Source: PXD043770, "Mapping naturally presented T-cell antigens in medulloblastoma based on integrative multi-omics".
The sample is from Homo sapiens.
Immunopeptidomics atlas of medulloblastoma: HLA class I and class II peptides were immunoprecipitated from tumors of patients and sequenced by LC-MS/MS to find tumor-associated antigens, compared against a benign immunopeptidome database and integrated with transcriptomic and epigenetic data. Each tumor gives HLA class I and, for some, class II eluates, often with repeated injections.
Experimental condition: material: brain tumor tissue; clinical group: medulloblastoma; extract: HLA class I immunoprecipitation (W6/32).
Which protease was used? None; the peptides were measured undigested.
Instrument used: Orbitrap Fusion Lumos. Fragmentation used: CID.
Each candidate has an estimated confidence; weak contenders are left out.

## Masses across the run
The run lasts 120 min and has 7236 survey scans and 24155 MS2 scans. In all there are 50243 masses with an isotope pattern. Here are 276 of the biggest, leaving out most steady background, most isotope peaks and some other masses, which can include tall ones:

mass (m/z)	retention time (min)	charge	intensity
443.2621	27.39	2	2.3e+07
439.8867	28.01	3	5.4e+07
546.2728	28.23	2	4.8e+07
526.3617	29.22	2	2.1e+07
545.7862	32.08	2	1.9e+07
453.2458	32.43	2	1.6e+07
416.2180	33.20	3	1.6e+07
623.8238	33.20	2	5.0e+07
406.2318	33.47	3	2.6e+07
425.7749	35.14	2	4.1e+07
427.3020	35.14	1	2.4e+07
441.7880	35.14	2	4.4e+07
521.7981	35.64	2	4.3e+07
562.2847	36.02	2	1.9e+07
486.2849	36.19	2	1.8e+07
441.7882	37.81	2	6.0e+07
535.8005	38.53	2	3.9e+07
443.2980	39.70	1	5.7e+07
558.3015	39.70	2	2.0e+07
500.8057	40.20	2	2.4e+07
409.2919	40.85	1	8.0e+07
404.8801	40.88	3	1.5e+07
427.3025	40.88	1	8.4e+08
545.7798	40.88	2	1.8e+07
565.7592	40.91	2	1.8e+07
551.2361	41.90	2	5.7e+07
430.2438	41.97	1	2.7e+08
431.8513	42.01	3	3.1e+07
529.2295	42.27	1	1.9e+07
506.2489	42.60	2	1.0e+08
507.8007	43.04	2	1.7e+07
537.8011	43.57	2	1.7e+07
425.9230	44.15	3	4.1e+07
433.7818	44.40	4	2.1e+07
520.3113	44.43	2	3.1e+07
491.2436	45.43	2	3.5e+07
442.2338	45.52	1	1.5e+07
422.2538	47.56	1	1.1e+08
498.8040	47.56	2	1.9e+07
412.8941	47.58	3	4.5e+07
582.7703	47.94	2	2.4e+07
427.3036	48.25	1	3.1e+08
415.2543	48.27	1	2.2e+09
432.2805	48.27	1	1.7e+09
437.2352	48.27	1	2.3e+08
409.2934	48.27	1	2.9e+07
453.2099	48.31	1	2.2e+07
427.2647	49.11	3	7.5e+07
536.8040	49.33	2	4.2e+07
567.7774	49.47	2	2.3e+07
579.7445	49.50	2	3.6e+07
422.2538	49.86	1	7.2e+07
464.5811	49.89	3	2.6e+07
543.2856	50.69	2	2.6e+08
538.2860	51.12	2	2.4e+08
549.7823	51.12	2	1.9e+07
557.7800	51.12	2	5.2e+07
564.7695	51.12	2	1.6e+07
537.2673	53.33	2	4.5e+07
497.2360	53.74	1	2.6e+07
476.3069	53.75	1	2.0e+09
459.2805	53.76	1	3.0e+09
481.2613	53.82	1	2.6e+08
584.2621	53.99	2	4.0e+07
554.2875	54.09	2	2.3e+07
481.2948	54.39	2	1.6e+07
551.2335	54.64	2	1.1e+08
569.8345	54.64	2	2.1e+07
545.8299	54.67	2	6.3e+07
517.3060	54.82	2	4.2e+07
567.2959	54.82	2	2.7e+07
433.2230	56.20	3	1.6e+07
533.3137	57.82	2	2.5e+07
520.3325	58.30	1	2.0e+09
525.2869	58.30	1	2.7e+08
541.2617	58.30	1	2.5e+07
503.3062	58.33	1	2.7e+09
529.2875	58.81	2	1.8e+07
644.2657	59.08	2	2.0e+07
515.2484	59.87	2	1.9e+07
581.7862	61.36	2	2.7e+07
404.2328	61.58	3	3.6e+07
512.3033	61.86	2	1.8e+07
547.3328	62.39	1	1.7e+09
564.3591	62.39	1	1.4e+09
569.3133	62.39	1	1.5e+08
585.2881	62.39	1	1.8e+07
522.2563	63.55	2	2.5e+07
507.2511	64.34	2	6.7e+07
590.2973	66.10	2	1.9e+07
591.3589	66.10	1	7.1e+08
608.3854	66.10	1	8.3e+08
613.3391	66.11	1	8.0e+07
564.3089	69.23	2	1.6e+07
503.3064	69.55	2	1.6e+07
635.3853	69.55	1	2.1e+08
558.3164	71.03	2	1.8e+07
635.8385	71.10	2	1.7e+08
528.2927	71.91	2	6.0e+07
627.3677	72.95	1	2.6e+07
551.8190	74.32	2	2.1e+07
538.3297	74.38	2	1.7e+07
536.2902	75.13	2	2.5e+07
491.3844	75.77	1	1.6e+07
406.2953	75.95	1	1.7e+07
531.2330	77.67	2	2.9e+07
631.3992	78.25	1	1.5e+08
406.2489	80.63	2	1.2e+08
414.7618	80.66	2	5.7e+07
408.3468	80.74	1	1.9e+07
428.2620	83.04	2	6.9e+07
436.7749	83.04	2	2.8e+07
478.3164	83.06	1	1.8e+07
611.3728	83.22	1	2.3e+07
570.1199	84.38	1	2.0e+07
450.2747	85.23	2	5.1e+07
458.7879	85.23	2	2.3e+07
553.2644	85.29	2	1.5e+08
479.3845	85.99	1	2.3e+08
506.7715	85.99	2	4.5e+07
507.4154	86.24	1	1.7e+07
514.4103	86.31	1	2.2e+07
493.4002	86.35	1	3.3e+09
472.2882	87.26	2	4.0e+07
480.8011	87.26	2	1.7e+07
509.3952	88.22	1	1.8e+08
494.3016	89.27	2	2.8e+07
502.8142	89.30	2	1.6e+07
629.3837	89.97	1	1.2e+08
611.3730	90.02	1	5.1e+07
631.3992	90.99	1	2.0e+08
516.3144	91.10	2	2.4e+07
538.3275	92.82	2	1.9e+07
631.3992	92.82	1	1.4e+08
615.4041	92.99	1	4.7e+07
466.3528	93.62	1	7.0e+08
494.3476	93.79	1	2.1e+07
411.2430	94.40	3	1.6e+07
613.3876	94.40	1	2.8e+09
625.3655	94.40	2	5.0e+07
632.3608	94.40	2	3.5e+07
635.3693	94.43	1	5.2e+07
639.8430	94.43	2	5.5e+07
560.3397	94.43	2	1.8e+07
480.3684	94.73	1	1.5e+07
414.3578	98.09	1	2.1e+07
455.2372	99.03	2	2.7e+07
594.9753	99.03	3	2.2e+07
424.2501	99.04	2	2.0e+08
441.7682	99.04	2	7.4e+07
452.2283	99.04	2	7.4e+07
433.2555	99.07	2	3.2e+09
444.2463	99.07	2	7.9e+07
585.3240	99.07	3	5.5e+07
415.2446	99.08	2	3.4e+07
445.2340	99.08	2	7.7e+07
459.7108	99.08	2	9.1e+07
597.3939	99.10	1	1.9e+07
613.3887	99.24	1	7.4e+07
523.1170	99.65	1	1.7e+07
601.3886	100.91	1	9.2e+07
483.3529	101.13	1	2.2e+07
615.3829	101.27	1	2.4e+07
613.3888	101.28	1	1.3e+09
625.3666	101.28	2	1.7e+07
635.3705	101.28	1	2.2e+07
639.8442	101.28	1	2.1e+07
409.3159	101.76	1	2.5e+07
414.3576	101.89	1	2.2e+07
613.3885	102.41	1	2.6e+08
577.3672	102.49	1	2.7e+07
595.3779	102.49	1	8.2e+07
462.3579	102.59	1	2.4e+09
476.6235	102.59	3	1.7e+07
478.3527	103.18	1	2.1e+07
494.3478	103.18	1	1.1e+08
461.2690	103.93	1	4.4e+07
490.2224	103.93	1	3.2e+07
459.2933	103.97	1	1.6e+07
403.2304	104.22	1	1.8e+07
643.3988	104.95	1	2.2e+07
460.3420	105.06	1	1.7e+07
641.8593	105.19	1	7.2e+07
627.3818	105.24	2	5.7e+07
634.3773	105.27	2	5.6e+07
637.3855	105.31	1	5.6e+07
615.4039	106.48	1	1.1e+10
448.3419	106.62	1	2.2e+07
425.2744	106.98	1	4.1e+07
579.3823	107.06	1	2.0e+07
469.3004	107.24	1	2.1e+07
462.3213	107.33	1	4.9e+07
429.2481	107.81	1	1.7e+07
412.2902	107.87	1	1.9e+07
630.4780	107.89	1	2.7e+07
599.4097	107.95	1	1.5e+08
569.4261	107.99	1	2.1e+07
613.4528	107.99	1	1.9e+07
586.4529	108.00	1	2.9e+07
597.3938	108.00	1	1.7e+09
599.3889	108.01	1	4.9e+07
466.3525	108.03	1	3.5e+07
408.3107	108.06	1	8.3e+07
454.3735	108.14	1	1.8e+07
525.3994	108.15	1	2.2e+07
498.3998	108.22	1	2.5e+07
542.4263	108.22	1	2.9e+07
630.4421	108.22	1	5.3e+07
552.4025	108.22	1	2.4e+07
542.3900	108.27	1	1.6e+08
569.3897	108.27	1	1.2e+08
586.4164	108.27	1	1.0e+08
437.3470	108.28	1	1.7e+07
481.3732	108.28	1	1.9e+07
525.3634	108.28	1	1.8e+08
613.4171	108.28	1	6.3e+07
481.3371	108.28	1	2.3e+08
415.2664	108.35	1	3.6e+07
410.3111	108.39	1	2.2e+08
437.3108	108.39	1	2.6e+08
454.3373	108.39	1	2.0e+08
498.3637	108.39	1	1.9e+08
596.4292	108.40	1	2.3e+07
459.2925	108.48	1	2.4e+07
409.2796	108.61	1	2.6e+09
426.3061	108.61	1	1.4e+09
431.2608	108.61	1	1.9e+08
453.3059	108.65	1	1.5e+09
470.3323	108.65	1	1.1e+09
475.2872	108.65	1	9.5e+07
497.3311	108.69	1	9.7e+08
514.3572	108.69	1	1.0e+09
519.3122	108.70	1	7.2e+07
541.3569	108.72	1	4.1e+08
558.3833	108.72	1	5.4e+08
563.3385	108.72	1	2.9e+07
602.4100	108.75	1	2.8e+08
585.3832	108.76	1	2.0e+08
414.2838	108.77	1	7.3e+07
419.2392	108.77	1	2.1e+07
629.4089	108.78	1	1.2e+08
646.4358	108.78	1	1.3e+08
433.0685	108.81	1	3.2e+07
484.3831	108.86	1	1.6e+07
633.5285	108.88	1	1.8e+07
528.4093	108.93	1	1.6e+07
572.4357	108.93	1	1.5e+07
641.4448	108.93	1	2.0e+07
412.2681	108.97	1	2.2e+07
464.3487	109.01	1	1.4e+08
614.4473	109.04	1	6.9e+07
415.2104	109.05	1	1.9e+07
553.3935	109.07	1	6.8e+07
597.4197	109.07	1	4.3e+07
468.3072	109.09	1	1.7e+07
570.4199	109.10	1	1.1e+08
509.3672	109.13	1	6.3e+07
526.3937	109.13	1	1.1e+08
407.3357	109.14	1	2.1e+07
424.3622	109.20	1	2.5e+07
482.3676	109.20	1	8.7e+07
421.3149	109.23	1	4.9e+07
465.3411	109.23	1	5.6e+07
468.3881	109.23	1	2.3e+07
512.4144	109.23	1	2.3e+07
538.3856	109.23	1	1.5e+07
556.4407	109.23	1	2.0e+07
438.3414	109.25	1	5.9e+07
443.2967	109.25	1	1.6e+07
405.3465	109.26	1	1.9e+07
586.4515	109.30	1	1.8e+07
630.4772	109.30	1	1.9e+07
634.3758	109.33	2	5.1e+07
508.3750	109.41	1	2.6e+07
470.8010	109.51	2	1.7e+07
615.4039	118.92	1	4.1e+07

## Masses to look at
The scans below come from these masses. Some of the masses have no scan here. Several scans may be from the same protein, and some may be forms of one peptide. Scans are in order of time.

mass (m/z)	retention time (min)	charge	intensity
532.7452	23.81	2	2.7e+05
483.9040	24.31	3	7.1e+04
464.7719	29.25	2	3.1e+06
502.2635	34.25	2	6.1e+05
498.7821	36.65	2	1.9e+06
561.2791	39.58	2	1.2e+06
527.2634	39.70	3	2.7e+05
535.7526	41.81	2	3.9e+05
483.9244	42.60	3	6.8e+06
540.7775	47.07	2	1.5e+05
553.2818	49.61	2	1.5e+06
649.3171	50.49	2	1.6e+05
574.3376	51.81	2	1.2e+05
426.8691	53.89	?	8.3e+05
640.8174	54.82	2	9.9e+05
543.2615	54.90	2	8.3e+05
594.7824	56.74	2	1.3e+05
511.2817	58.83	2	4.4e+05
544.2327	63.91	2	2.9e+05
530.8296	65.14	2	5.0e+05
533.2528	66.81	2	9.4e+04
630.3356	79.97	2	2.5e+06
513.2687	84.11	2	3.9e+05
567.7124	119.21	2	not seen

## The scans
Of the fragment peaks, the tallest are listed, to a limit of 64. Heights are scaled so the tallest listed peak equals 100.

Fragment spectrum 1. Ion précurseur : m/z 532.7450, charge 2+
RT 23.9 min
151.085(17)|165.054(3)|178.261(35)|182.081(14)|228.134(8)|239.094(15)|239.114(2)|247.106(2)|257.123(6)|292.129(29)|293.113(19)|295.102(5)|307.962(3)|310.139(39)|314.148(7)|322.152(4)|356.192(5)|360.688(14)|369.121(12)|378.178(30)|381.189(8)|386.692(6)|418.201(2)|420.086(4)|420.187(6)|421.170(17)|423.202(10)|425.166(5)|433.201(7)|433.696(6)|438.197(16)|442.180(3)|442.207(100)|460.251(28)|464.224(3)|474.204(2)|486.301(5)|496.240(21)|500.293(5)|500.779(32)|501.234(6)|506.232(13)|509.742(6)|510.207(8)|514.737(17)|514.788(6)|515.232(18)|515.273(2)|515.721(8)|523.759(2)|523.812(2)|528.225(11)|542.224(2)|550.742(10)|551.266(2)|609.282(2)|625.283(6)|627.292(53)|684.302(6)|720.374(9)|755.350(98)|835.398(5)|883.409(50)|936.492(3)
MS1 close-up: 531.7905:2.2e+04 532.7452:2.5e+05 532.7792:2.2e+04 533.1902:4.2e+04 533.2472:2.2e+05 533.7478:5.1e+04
Annotation: 182.08 -> y1, 228.13 -> internal VQ, 239.11 -> b2, 257.12 -> internal QQ, 292.13 -> y2-H2O, 293.11 -> y2-NH3, 310.14 -> y2, 314.15 -> b6²⁺, 356.19 -> internal VQQ, 378.18 -> b7²⁺, 381.19 -> b4, 420.19 -> y3-H2O, 421.17 -> y3-NH3, 433.20 -> b8-H2O²⁺, 433.70 -> b8-NH3²⁺, 438.20 -> y3, 442.21 -> b8²⁺, 464.22 -> b5-CH4SO, 510.21 -> b5-H2O, 528.23 -> b5, 609.28 -> b6-H2O, 627.29 -> b6, 684.30 -> y5, 755.35 -> b7, 883.41 -> b8
Best match: HTAAM[Oxidation]VQQY 99%

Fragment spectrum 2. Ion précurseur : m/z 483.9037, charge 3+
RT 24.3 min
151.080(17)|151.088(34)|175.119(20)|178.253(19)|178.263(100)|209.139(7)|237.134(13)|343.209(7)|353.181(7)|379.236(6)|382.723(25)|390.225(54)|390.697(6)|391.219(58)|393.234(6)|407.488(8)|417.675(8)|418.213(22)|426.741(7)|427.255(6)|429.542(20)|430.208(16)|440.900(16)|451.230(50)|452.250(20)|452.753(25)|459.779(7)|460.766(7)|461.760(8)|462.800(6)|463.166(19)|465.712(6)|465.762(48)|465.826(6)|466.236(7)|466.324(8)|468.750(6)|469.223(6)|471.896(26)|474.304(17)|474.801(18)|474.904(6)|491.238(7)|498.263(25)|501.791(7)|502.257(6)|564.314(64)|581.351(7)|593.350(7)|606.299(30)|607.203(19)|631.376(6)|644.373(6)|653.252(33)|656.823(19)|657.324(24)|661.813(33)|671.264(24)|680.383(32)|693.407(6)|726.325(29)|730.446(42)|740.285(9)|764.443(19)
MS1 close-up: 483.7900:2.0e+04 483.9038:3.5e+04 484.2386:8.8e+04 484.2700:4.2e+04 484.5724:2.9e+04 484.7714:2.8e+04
Annotation: 175.12 -> y1, 390.23 -> y6²⁺, 451.23 -> y3, 491.24 -> b9-H2O²⁺, 498.26 -> y8²⁺, 564.31 -> y4, 606.30 -> y10²⁺, 653.25 -> b6-H2O, 656.82 -> y11²⁺, 657.32 -> y11²⁺ 13C, 671.26 -> b6, 740.29 -> b7-H2O
Best match: HTSESESKIFER 99%

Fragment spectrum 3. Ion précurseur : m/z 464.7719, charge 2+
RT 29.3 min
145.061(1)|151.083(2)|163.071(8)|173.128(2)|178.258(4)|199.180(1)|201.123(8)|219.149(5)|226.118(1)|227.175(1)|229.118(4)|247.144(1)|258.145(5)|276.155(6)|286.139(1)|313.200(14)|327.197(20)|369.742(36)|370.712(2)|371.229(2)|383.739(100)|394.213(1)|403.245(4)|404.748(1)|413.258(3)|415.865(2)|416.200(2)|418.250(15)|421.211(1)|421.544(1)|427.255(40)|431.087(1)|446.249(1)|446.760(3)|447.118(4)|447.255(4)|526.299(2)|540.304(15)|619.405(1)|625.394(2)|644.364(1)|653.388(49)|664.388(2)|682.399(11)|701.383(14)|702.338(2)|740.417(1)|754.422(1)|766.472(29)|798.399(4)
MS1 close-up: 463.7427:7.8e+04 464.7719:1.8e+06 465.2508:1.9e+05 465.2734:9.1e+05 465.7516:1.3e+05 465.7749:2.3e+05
Annotation: 145.06 -> y2-H2O, 163.07 -> y2, 173.13 -> internal LS-CO, 199.18 -> internal IL-CO, 201.12 -> internal LS, 219.15 -> a2, 227.18 -> internal IL, 247.14 -> b2, 258.15 -> y3-H2O, 276.16 -> y3, 327.20 -> b5²⁺, 371.23 -> y4-H2O, 383.74 -> b6²⁺, 403.25 -> b3, 418.25 -> b7-H2O²⁺, 427.26 -> b7²⁺, 526.30 -> y5, 540.30 -> b4, 625.39 -> a5, 653.39 -> b5, 664.39 -> y6-H2O, 682.40 -> y6, 766.47 -> b6
Best match: FVRHILSG 99%

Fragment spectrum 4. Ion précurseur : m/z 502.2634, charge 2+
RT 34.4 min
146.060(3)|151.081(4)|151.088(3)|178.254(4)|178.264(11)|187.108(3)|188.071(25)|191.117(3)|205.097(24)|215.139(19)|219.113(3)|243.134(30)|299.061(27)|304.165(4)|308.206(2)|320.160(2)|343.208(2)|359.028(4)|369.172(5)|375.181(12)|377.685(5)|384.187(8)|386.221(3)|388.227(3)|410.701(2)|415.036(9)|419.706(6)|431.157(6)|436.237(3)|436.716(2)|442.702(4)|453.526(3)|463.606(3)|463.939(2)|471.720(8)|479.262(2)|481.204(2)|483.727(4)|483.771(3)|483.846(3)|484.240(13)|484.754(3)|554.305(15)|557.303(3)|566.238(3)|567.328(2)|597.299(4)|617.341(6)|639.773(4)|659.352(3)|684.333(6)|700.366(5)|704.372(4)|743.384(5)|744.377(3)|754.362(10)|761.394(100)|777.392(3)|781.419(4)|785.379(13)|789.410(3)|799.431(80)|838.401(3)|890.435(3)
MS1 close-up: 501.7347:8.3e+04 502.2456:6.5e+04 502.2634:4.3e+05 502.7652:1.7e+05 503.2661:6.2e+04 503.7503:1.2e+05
Annotation: 205.10 -> y1, 215.14 -> a2, 243.13 -> b2, 304.17 -> y2, 436.72 -> y8-H2O²⁺, 617.34 -> y5, 700.37 -> b7, 704.37 -> y6, 743.38 -> y7-H2O, 761.39 -> y7, 781.42 -> b8-H2O, 799.43 -> b8, 890.44 -> y8
Best match: IEGSGKQVW 99%

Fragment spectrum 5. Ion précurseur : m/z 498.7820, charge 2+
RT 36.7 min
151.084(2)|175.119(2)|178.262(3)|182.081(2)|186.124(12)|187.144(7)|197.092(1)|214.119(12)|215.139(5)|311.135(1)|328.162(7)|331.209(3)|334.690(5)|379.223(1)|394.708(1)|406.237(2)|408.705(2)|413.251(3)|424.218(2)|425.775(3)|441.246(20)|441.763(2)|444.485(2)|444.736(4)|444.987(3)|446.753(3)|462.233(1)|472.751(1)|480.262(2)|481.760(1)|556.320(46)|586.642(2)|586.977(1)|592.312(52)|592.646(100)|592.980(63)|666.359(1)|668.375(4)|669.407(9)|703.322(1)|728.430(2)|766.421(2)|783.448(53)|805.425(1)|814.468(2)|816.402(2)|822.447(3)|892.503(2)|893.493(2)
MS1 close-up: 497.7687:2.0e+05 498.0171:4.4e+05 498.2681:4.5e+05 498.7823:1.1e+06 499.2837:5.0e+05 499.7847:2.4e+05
Annotation: 175.12 -> y1, 186.12 -> a2, 197.09 -> b2-NH3, 214.12 -> b2, 311.14 -> b3-NH3, 328.16 -> b3, 331.21 -> y3, 413.25 -> a4, 424.22 -> b4-NH3, 441.25 -> b4, 441.76 -> y8²⁺, 556.32 -> y5, 666.36 -> b6, 669.41 -> y6, 766.42 -> y7-NH3, 783.45 -> y7, 805.43 -> b8-NH3, 822.45 -> b8
Best match: NVNLPQGVR 99%

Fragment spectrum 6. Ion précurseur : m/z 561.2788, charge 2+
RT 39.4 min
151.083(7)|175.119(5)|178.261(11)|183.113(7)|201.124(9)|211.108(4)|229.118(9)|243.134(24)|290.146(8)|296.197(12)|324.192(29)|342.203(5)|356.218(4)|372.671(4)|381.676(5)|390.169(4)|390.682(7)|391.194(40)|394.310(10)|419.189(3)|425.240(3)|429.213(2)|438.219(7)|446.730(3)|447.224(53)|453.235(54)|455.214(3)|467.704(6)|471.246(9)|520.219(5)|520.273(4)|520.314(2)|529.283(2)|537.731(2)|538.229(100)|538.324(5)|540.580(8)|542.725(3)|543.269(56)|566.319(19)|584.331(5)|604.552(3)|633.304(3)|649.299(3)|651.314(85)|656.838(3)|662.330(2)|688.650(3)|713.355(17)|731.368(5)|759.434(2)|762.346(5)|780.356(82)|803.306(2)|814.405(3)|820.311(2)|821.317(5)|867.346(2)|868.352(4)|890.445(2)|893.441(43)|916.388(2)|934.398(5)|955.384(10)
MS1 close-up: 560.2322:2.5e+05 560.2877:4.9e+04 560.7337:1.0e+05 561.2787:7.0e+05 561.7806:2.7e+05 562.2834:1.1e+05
Annotation: 175.12 -> y1, 201.12 -> a2, 211.11 -> b2-H2O, 229.12 -> b2, 243.13 -> internal IE, 290.15 -> y2, 324.19 -> b3-H2O, 342.20 -> b3, 356.22 -> internal IEI, 381.68 -> y6-H2O²⁺, 390.17 -> internal EIM[Oxidation], 390.68 -> y6²⁺, 391.19 -> y3, 438.22 -> y7-H2O²⁺, 447.22 -> y7²⁺, 453.24 -> b4-H2O, 471.25 -> b4, 520.22 -> y4-H2O, 529.28 -> precursor-CH4SO²⁺, 538.23 -> y4, 566.32 -> b5-H2O, 584.33 -> b5, 633.30 -> y5-H2O, 651.31 -> y5, 713.36 -> b6-H2O, 731.37 -> b6, 762.35 -> y6-H2O, 780.36 -> y6, 814.41 -> b7-H2O, 893.44 -> y7
Best match: EVIEIM[Oxidation]TDR 99%

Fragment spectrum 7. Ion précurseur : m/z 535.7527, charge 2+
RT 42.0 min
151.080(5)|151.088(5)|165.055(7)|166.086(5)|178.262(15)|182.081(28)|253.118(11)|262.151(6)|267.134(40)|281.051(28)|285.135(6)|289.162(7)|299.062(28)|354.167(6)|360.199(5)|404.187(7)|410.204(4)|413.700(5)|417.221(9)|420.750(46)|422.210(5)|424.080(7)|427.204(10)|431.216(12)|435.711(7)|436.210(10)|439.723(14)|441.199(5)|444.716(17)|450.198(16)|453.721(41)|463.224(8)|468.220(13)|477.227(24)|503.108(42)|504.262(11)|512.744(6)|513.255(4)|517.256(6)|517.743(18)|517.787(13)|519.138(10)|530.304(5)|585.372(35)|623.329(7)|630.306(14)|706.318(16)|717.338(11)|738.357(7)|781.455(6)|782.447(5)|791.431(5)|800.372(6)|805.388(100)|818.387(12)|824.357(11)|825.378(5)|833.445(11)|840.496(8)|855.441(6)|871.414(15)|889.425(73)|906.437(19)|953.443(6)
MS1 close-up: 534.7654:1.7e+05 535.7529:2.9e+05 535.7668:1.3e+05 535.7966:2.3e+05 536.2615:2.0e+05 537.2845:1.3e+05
Annotation: 182.08 -> y1, 253.12 -> y2, 354.17 -> y3, 436.21 -> b8-H2O²⁺, 441.20 -> y4, 630.31 -> b5, 717.34 -> b6, 800.37 -> b7-H2O, 818.39 -> b7, 824.36 -> y7, 871.41 -> b8-H2O, 889.43 -> b8
Best match: VFM[Oxidation]HVSTAY 99%

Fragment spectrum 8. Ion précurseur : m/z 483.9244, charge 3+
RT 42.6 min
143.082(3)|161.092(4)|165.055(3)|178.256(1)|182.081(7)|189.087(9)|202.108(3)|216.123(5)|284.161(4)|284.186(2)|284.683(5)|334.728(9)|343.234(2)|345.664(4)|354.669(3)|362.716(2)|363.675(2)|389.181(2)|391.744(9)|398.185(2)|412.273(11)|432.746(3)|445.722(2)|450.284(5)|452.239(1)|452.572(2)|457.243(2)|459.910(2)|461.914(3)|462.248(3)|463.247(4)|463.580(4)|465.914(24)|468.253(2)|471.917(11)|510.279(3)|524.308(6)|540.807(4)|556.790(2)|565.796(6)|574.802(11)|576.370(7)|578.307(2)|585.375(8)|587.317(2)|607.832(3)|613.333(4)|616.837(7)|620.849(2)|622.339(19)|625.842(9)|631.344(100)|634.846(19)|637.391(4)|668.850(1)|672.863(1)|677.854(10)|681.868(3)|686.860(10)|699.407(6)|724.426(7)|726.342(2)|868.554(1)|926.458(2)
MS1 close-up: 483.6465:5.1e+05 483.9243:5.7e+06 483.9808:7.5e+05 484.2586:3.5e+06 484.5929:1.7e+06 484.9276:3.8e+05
Annotation: 161.09 -> a2, 182.08 -> y1, 189.09 -> b2, 284.16 -> b3-H2O, 343.23 -> internal LKT, 354.67 -> b7-H2O²⁺, 362.72 -> y6²⁺, 363.68 -> b7²⁺, 398.19 -> b8-H2O²⁺, 432.75 -> y8-H2O²⁺, 510.28 -> y9²⁺, 524.31 -> y4, 565.80 -> y10-H2O²⁺, 574.80 -> y10²⁺, 578.31 -> b11²⁺, 622.34 -> y11-H2O²⁺, 625.84 -> b12-H2O²⁺, 631.34 -> y11²⁺, 634.85 -> b12²⁺, 637.39 -> y5, 672.86 -> y12-H2O²⁺, 681.87 -> y12²⁺, 724.43 -> y6, 726.34 -> b7, 926.46 -> b9
Best match: STLEHGTSLKTLY 99%

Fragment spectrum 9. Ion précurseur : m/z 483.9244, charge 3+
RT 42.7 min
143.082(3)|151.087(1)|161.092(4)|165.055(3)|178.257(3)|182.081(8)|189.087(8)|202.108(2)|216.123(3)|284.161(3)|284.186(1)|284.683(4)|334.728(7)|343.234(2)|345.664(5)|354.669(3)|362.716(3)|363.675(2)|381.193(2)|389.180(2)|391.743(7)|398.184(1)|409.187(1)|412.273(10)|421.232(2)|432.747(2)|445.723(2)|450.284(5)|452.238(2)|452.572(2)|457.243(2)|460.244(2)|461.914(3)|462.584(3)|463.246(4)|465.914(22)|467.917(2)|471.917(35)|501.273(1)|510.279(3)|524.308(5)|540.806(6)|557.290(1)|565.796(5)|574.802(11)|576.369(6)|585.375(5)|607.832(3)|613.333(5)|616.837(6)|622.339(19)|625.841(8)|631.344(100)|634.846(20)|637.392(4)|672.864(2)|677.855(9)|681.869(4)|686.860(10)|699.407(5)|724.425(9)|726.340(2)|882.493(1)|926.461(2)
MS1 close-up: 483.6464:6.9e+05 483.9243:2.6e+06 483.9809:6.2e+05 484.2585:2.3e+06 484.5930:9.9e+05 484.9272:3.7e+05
The same precursor as scan 8 and at about the same time. Shared peaks include scan 8's y4, y5, y6, y6²⁺, y9²⁺, y10²⁺, y11²⁺ and y12²⁺.
Annotation: 161.09 -> a2, 182.08 -> y1, 189.09 -> b2, 284.16 -> b3-H2O, 343.23 -> internal LKT, 354.67 -> b7-H2O²⁺, 362.72 -> y6²⁺, 363.68 -> b7²⁺, 398.18 -> b8-H2O²⁺, 421.23 -> y11³⁺, 432.75 -> y8-H2O²⁺, 501.27 -> y9-H2O²⁺, 510.28 -> y9²⁺, 524.31 -> y4, 565.80 -> y10-H2O²⁺, 574.80 -> y10²⁺, 622.34 -> y11-H2O²⁺, 625.84 -> b12-H2O²⁺, 631.34 -> y11²⁺, 634.85 -> b12²⁺, 637.39 -> y5, 672.86 -> y12-H2O²⁺, 681.87 -> y12²⁺, 724.43 -> y6, 726.34 -> b7, 882.49 -> y8, 926.46 -> b9
Best match: STLEHGTSLKTLY 99%

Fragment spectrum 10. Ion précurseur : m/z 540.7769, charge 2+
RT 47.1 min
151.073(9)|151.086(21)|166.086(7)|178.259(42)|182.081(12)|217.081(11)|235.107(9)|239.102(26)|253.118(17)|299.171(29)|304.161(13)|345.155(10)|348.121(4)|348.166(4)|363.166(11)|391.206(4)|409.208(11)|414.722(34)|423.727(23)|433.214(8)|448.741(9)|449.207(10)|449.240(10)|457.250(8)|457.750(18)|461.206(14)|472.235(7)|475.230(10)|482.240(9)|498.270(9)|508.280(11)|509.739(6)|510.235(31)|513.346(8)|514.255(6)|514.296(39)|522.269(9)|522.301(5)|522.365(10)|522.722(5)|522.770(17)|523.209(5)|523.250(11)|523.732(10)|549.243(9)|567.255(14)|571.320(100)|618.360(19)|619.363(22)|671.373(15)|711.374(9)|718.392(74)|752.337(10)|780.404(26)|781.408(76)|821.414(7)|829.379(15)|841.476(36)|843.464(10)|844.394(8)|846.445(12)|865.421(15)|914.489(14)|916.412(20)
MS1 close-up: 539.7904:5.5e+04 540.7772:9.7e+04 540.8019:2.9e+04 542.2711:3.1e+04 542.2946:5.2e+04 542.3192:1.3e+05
Annotation: 235.11 -> b2, 304.16 -> y2, 345.16 -> b3-H2O, 363.17 -> b3, 414.72 -> y7-H2O²⁺, 423.73 -> y7²⁺, 482.24 -> a4, 510.24 -> b4, 514.30 -> y4, 549.24 -> b5-H2O, 567.26 -> b5, 571.32 -> y5, 718.39 -> y6, 846.45 -> y7
Best match: FSQFGPIER 99%

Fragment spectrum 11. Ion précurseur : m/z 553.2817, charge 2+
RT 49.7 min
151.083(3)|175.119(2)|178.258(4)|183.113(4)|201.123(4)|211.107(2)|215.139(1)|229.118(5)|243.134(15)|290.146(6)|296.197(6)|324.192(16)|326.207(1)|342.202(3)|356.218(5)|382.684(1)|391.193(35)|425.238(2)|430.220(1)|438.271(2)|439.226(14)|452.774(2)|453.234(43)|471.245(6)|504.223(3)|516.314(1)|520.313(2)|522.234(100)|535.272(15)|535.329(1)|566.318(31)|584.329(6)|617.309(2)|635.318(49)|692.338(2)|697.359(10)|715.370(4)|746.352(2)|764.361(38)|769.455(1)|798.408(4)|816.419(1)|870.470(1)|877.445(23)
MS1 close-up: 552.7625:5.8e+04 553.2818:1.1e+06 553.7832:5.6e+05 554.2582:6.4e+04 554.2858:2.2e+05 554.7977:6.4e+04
Compared with scan 6, this peptide measures about 15.99 Da lighter. Recurring here: scan 6's b2, b3, b4, b5, y1, y2 and y3. Moved by the same mass, divided by the ion's charge: that scan's b6 to 715.37, y4 to 522.23, y5 to 635.32, y6 to 764.36, y6²⁺ to 382.68.
Annotation: 175.12 -> y1, 201.12 -> a2, 211.11 -> b2-H2O, 215.14 -> internal IE-CO, 229.12 -> b2, 243.13 -> internal IE, 290.15 -> y2, 324.19 -> b3-H2O, 342.20 -> b3, 356.22 -> internal IEI, 382.68 -> y6²⁺, 391.19 -> y3, 430.22 -> y7-H2O²⁺, 439.23 -> y7²⁺, 453.23 -> b4-H2O, 471.25 -> b4, 504.22 -> y4-H2O, 522.23 -> y4, 566.32 -> b5-H2O, 584.33 -> b5, 617.31 -> y5-H2O, 635.32 -> y5, 697.36 -> b6-H2O, 715.37 -> b6, 746.35 -> y6-H2O, 764.36 -> y6, 798.41 -> b7-H2O, 816.42 -> b7, 877.45 -> y7
Best match: EVIEIMTDR 99%

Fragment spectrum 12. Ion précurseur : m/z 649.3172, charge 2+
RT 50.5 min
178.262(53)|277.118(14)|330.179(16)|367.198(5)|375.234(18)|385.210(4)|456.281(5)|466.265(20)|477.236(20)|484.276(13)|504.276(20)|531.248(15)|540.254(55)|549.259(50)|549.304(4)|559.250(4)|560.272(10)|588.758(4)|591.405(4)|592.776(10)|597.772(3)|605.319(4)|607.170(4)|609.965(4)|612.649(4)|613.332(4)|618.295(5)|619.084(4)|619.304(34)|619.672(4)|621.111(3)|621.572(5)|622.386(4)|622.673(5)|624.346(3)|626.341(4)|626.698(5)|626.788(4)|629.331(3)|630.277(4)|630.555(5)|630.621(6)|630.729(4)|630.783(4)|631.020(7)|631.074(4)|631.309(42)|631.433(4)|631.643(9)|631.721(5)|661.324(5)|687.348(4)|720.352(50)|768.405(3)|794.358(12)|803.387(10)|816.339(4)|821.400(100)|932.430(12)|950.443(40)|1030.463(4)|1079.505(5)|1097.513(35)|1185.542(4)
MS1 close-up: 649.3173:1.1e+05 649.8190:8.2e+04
Annotation: 277.12 -> internal FE, 330.18 -> b3-H2O, 375.23 -> y3, 477.24 -> b4, 504.28 -> y4, 540.25 -> y9-H2O²⁺, 549.26 -> y9²⁺, 560.27 -> b5-H2O, 592.78 -> y10²⁺, 619.30 -> y5, 661.32 -> b6-H2O, 720.35 -> y6, 794.36 -> b7, 803.39 -> y7-H2O, 821.40 -> y7, 932.43 -> y8-H2O, 950.44 -> y8, 1079.51 -> y9-H2O, 1097.51 -> y9
Best match: LSFETTDESLR 99%

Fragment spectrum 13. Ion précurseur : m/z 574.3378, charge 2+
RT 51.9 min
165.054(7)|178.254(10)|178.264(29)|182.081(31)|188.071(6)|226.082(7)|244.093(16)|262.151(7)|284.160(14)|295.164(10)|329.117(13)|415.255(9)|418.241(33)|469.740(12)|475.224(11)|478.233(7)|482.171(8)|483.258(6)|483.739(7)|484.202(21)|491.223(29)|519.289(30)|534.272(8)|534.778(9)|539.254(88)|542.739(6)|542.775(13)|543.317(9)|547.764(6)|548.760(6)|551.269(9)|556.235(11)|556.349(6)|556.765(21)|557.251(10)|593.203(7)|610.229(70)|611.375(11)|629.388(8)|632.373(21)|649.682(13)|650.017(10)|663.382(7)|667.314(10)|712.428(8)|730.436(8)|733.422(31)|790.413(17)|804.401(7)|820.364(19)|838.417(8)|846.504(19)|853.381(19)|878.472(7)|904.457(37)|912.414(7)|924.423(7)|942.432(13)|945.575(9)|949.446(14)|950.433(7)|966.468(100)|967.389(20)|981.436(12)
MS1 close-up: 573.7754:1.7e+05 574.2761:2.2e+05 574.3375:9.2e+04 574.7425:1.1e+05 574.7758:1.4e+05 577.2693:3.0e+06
Annotation: 262.15 -> y2, 284.16 -> b3-H2O, 415.26 -> b4, 418.24 -> y4, 519.29 -> y5, 611.38 -> b6-H2O, 629.39 -> b6, 632.37 -> y6, 712.43 -> b7-H2O, 730.44 -> b7, 733.42 -> y7, 846.50 -> y8, 945.58 -> y9
Best match: TTVLTLTGVSR 99%
Probable co-eluting peptide: NENGYKFLY (2+, m/z 574.28): 182.08 -> y1, 244.09 -> b2, 295.16 -> y2, 790.41 -> y6, 853.38 -> b7, 904.46 -> y7, 966.47 -> b8

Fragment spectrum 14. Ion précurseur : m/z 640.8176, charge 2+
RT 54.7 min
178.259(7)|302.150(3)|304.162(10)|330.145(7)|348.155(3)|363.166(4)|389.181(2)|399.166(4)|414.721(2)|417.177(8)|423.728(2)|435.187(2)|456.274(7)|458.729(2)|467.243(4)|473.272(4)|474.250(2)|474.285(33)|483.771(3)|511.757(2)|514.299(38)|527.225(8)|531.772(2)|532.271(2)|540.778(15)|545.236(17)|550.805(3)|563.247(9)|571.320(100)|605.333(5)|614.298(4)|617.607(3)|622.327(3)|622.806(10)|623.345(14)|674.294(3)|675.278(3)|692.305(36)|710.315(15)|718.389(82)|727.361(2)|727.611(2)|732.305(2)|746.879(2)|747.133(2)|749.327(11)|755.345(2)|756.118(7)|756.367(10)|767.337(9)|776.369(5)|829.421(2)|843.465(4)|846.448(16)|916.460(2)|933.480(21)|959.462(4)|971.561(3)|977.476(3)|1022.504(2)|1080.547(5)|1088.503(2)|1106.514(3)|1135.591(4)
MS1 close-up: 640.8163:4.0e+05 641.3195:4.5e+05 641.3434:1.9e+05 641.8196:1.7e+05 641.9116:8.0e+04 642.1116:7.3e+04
Against scan 10, this peptide measures about 200.08 Da heavier. The peaks in common include scan 10's y2, y4, y5, y6, y7 and y7²⁺. Shifted by that mass: scan 10's b2 to 435.19 (b4 here), b3 to 563.25 (b5 here), b4 to 710.32 (b6 here), b5 to 767.34 (b7 here).
Annotation: 302.15 -> internal FGP, 304.16 -> y2, 330.15 -> b3-H2O, 348.16 -> b3, 363.17 -> internal FSQ, 414.72 -> y7-H2O²⁺, 417.18 -> b4-H2O, 423.73 -> y7²⁺, 435.19 -> b4, 458.73 -> y8-NH3²⁺, 467.24 -> y8²⁺, 514.30 -> y4, 531.77 -> y9-H2O²⁺, 532.27 -> y9-H2O²⁺ 13C, 540.78 -> y9²⁺, 545.24 -> b5-H2O, 563.25 -> b5, 571.32 -> y5, 692.31 -> b6-H2O, 710.32 -> b6, 718.39 -> y6, 749.33 -> b7-H2O, 767.34 -> b7, 829.42 -> y7-NH3, 846.45 -> y7, 916.46 -> y8-NH3, 933.48 -> y8, 959.46 -> b9-H2O, 977.48 -> b9, 1080.55 -> y9, 1088.50 -> b10-H2O, 1106.51 -> b10
Best match: EAFSQFGPIER 99%

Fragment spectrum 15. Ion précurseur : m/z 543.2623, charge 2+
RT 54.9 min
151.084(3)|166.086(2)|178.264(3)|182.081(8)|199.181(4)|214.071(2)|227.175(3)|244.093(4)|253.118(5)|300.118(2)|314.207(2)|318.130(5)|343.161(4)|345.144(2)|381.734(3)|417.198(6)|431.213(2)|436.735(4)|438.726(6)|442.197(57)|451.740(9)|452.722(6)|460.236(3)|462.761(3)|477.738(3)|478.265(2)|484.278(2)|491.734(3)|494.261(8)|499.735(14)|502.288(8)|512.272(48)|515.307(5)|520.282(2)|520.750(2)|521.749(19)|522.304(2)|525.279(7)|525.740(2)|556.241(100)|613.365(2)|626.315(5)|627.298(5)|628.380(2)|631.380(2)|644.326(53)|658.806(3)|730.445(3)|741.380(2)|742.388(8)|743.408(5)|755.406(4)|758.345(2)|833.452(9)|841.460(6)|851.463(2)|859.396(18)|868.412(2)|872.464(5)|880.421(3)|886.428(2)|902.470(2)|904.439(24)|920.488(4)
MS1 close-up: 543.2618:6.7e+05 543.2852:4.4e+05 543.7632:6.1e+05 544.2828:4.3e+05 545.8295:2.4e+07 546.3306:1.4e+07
Annotation: 182.08 -> y1, 300.12 -> internal TTD-H2O, 318.13 -> internal TTD, 345.14 -> y2, 417.20 -> internal TTDV, 431.21 -> b4, 442.20 -> y3, 512.27 -> b5-H2O, 556.24 -> y4, 626.32 -> b6-H2O, 627.30 -> b6-NH3, 644.33 -> b6, 741.38 -> b7, 886.43 -> b8-H2O, 904.44 -> b8
Best match: ITTDVNPYY 99%

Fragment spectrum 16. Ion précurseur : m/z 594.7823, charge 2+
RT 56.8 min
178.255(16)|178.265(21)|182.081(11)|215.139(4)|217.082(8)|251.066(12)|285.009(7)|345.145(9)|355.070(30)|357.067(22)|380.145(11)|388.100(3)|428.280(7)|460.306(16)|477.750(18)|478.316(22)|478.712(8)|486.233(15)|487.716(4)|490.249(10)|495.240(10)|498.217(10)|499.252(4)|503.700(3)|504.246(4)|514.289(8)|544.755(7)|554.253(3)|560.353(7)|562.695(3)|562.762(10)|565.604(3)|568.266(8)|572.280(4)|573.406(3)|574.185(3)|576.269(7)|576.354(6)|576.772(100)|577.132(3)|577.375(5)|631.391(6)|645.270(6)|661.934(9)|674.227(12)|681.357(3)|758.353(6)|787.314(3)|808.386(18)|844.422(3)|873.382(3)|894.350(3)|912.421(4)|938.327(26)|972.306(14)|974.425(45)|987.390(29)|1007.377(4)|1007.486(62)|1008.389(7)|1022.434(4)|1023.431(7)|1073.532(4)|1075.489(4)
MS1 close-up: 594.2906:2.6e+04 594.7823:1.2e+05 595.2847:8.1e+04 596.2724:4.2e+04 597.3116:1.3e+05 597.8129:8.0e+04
Annotation: 182.08 -> y1, 215.14 -> b2, 345.15 -> y2, 478.71 -> y7-H2O²⁺, 487.72 -> y7²⁺, 495.24 -> b8-H2O²⁺, 504.25 -> b8²⁺, 645.27 -> y4, 681.36 -> b6, 758.35 -> y5, 844.42 -> b7, 873.38 -> y6, 974.43 -> y7, 1007.49 -> b8
Best match: LTTDLHYYY 99%

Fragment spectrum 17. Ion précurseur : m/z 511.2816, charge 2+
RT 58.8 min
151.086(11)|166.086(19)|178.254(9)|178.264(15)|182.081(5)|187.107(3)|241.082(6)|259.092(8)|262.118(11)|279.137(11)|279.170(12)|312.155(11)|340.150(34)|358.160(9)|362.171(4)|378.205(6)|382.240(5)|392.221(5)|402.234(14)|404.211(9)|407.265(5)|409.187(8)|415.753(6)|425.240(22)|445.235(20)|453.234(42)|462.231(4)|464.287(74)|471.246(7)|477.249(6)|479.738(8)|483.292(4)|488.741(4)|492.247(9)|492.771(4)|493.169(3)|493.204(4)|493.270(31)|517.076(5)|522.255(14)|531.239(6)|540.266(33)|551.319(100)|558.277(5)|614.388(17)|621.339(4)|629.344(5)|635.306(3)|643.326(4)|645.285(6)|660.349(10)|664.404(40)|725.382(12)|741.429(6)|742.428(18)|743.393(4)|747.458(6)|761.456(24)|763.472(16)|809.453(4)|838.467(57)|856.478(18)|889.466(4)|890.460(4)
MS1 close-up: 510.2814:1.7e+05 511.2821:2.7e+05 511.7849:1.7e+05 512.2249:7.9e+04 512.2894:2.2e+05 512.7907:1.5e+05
Annotation: 166.09 -> y1, 241.08 -> b2-H2O, 259.09 -> b2, 279.17 -> y2, 340.15 -> b3-H2O, 358.16 -> b3, 382.24 -> y7²⁺, 407.27 -> y3, 453.23 -> b4-H2O, 464.29 -> y4, 471.25 -> b4, 540.27 -> b5-H2O, 551.32 -> y5, 558.28 -> b5, 664.40 -> y6, 725.38 -> b7-H2O, 743.39 -> b7, 763.47 -> y7, 838.47 -> b8-H2O, 856.48 -> b8
Best match: EEVLSGKLF 99%

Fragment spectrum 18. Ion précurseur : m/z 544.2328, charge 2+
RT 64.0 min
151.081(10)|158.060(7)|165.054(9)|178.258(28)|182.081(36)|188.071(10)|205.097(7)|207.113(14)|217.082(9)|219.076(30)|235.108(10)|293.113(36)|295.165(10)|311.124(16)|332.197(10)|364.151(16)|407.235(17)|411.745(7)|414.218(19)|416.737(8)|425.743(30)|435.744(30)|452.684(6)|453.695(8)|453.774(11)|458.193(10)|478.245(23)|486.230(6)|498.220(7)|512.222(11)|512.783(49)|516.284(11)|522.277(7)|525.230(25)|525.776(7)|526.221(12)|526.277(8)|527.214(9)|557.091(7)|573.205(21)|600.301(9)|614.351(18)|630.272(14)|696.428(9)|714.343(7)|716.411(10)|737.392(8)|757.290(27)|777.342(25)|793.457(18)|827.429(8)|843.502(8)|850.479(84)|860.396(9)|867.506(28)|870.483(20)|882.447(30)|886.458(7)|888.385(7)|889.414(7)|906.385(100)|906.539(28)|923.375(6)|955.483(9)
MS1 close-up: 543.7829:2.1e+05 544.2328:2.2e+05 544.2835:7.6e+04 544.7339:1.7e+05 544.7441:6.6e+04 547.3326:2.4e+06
Annotation: 182.08 -> y1, 293.11 -> y2-H2O, 311.12 -> y2, 364.15 -> internal SFE, 458.19 -> y3, 525.23 -> b5-H2O, 527.21 -> y4-H2O, 630.27 -> b6, 777.34 -> b7, 906.39 -> b8
Best match: QEDGISFEY 90%

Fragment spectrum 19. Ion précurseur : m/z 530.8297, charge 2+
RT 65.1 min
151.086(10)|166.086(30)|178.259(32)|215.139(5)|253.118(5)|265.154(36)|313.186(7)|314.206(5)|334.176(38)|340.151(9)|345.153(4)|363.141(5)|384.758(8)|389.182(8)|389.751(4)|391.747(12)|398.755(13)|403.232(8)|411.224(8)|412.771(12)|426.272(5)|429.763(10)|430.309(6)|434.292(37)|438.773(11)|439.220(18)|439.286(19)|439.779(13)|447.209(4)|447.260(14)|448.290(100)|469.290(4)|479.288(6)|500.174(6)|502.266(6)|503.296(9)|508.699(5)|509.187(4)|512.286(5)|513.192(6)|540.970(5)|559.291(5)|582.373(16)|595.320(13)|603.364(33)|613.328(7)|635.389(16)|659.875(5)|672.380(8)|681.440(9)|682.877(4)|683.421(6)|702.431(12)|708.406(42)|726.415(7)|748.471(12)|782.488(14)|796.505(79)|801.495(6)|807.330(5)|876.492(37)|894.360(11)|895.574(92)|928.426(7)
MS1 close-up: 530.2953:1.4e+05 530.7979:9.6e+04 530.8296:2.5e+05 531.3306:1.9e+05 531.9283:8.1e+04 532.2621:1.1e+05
Annotation: 166.09 -> y1, 215.14 -> internal TL, 265.15 -> y2, 313.19 -> b3, 314.21 -> internal TLV, 389.75 -> b7-H2O²⁺, 398.76 -> b7²⁺, 426.27 -> b4, 429.76 -> y7-H2O²⁺, 438.77 -> y7²⁺, 439.29 -> b8-H2O²⁺, 439.78 -> b8-NH3²⁺, 448.29 -> b8²⁺, 469.29 -> internal AQLR, 479.29 -> y4, 582.37 -> b5, 635.39 -> y5, 683.42 -> b6, 748.47 -> y6, 796.51 -> b7, 895.57 -> b8
Best match: LAQLRTLVF 99%
Probable co-eluting peptide: EEVVRLPAF (2+, m/z 530.30): 334.18 -> y3, 447.26 -> y4, 603.36 -> y5, 613.33 -> b5, 702.43 -> y6, 726.42 -> b6, 801.50 -> y7

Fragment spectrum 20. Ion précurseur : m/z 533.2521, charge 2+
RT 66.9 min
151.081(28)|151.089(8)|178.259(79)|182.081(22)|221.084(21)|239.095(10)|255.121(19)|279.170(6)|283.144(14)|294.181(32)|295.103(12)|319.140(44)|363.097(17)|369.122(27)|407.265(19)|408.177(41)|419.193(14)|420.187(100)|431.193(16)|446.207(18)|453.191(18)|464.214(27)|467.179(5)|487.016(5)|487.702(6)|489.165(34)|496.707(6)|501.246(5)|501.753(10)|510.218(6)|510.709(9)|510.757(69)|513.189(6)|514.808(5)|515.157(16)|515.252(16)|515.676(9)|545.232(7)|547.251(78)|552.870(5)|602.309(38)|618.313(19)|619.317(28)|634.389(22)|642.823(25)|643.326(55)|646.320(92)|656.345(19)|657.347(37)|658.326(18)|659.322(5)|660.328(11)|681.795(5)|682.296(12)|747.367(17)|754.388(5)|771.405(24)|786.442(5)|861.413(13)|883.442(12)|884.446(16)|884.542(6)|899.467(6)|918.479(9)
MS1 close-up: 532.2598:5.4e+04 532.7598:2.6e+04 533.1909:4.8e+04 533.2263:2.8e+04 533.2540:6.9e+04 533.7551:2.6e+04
Annotation: 319.14 -> y2, 419.19 -> b4, 420.19 -> y3, 501.25 -> y4-H2O, 547.25 -> b5, 646.32 -> b6, 747.37 -> b7, 861.41 -> b8
Best match: AEFAQVTNW 99%

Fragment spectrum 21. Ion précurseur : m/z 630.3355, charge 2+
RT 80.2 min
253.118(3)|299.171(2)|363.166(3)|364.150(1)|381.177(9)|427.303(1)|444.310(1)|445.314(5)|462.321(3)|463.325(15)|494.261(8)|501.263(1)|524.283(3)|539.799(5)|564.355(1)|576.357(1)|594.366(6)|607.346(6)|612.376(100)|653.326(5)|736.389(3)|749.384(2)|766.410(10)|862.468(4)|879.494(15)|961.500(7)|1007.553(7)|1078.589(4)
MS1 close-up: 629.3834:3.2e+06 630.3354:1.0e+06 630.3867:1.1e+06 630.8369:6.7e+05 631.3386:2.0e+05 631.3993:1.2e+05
Annotation: 253.12 -> y2, 299.17 -> b3, 363.17 -> y3-H2O, 364.15 -> y3-NH3, 381.18 -> y3, 494.26 -> y4, 524.28 -> b5, 607.35 -> y5, 653.33 -> b6, 736.39 -> y6, 749.38 -> b7-NH3, 766.41 -> b7, 862.47 -> b8-NH3, 879.49 -> b8, 961.50 -> y8, 1007.55 -> b9, 1078.59 -> b10
Best match: ANLPQELLQAY 99%

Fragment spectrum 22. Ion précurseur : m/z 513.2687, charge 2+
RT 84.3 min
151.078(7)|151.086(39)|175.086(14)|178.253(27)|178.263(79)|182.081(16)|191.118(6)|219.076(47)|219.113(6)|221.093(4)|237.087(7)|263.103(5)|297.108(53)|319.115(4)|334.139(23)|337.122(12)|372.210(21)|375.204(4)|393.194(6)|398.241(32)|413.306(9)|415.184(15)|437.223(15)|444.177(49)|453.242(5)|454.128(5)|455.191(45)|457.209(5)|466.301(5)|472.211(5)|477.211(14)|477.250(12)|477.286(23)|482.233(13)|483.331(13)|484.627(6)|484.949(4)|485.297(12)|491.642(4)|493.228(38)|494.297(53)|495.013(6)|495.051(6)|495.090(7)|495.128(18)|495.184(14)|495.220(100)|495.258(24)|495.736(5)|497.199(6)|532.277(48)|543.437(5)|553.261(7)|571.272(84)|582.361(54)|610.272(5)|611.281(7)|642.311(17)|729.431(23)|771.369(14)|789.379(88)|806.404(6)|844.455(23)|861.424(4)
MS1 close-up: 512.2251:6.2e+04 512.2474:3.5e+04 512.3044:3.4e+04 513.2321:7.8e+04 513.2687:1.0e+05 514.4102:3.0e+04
Annotation: 182.08 -> y1, 297.11 -> y2, 334.14 -> internal AFD, 398.24 -> b4, 444.18 -> y3, 494.30 -> b5-NH3, 497.20 -> y4-H2O, 582.36 -> b6, 729.43 -> b7, 844.46 -> b8
Best match: NVIALAFDY 99%

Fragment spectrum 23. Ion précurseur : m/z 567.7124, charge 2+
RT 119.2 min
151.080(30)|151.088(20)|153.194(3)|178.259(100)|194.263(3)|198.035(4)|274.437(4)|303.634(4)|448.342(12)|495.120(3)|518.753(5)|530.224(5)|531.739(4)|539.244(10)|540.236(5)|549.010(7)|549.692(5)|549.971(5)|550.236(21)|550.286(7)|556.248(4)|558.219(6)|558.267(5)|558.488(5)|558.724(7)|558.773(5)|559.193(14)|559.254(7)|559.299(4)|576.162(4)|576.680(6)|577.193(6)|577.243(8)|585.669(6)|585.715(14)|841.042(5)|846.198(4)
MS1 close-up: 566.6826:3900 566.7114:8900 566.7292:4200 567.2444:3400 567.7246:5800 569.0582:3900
Annotation: -
Best match: no reliable match

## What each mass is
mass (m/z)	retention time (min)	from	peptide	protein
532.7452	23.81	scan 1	HTAAM[Oxidation]VQQY	NCOA7
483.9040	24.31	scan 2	HTSESESKIFER	ARHGAP29
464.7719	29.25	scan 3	FVRHILSG	MYL6
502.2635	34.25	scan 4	IEGSGKQVW	RIPOR1
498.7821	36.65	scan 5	NVNLPQGVR	DCLK1 (or a close relative)
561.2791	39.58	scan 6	EVIEIM[Oxidation]TDR	HNRNPA1 (or a close relative)
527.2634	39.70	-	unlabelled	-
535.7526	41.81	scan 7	VFM[Oxidation]HVSTAY	FAR1
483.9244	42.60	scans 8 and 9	STLEHGTSLKTLY	NCOA7
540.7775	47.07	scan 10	FSQFGPIER	SFPQ
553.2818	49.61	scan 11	EVIEIMTDR	HNRNPA1 (or a close relative)
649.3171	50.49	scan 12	LSFETTDESLR	HNRNPA1 (or a close relative)
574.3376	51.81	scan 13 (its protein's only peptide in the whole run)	TTVLTLTGVSR	BARGIN (or a close relative) (rests on one peptide)
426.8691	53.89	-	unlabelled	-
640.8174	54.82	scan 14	EAFSQFGPIER	SFPQ
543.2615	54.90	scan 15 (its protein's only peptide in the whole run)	ITTDVNPYY	LARS1 (rests on one peptide)
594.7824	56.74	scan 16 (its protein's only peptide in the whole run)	LTTDLHYYY	CERS6 (rests on one peptide)
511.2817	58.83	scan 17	EEVLSGKLF	FAR1
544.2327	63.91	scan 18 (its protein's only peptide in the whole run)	QEDGISFEY	CPE (rests on one peptide)
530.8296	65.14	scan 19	LAQLRTLVF	ARHGAP29
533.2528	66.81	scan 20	AEFAQVTNW	AAAS
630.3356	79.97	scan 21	ANLPQELLQAY	HSD11B2
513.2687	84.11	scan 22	NVIALAFDY	LRP1 (or a close relative)
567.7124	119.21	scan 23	unlabelled	-

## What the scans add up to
- Scans 1, 8 and 9: 2 peptides of Nuclear receptor coactivator 7 (NCOA7, Q8NI08). These scans cover residues 674-682 and 809-821 of its 942 residues.
- Scans 2 and 19: 2 peptides of Rho GTPase-activating protein 29 (ARHGAP29, Q52LW3). These scans cover residues 411-419 and 935-946 of its 1261 residues.
- Scans 6, 11 and 12: 2 peptides of Heterogeneous nuclear ribonucleoprotein A1 (HNRNPA1, P09651). These scans cover residues 21-31 and 132-140 of its 372 residues. Each could also come from a close relative.
- Scans 7 and 17: 2 peptides of Fatty acyl-CoA reductase 1 (FAR1, Q8WVX9). These scans cover residues 57-65 and 147-155 of its 515 residues.
- Scans 10 and 14: 2 peptides of Splicing factor, proline- and glutamine-rich (SFPQ, P23246). These scans cover residues 389-399 of its 707 residues.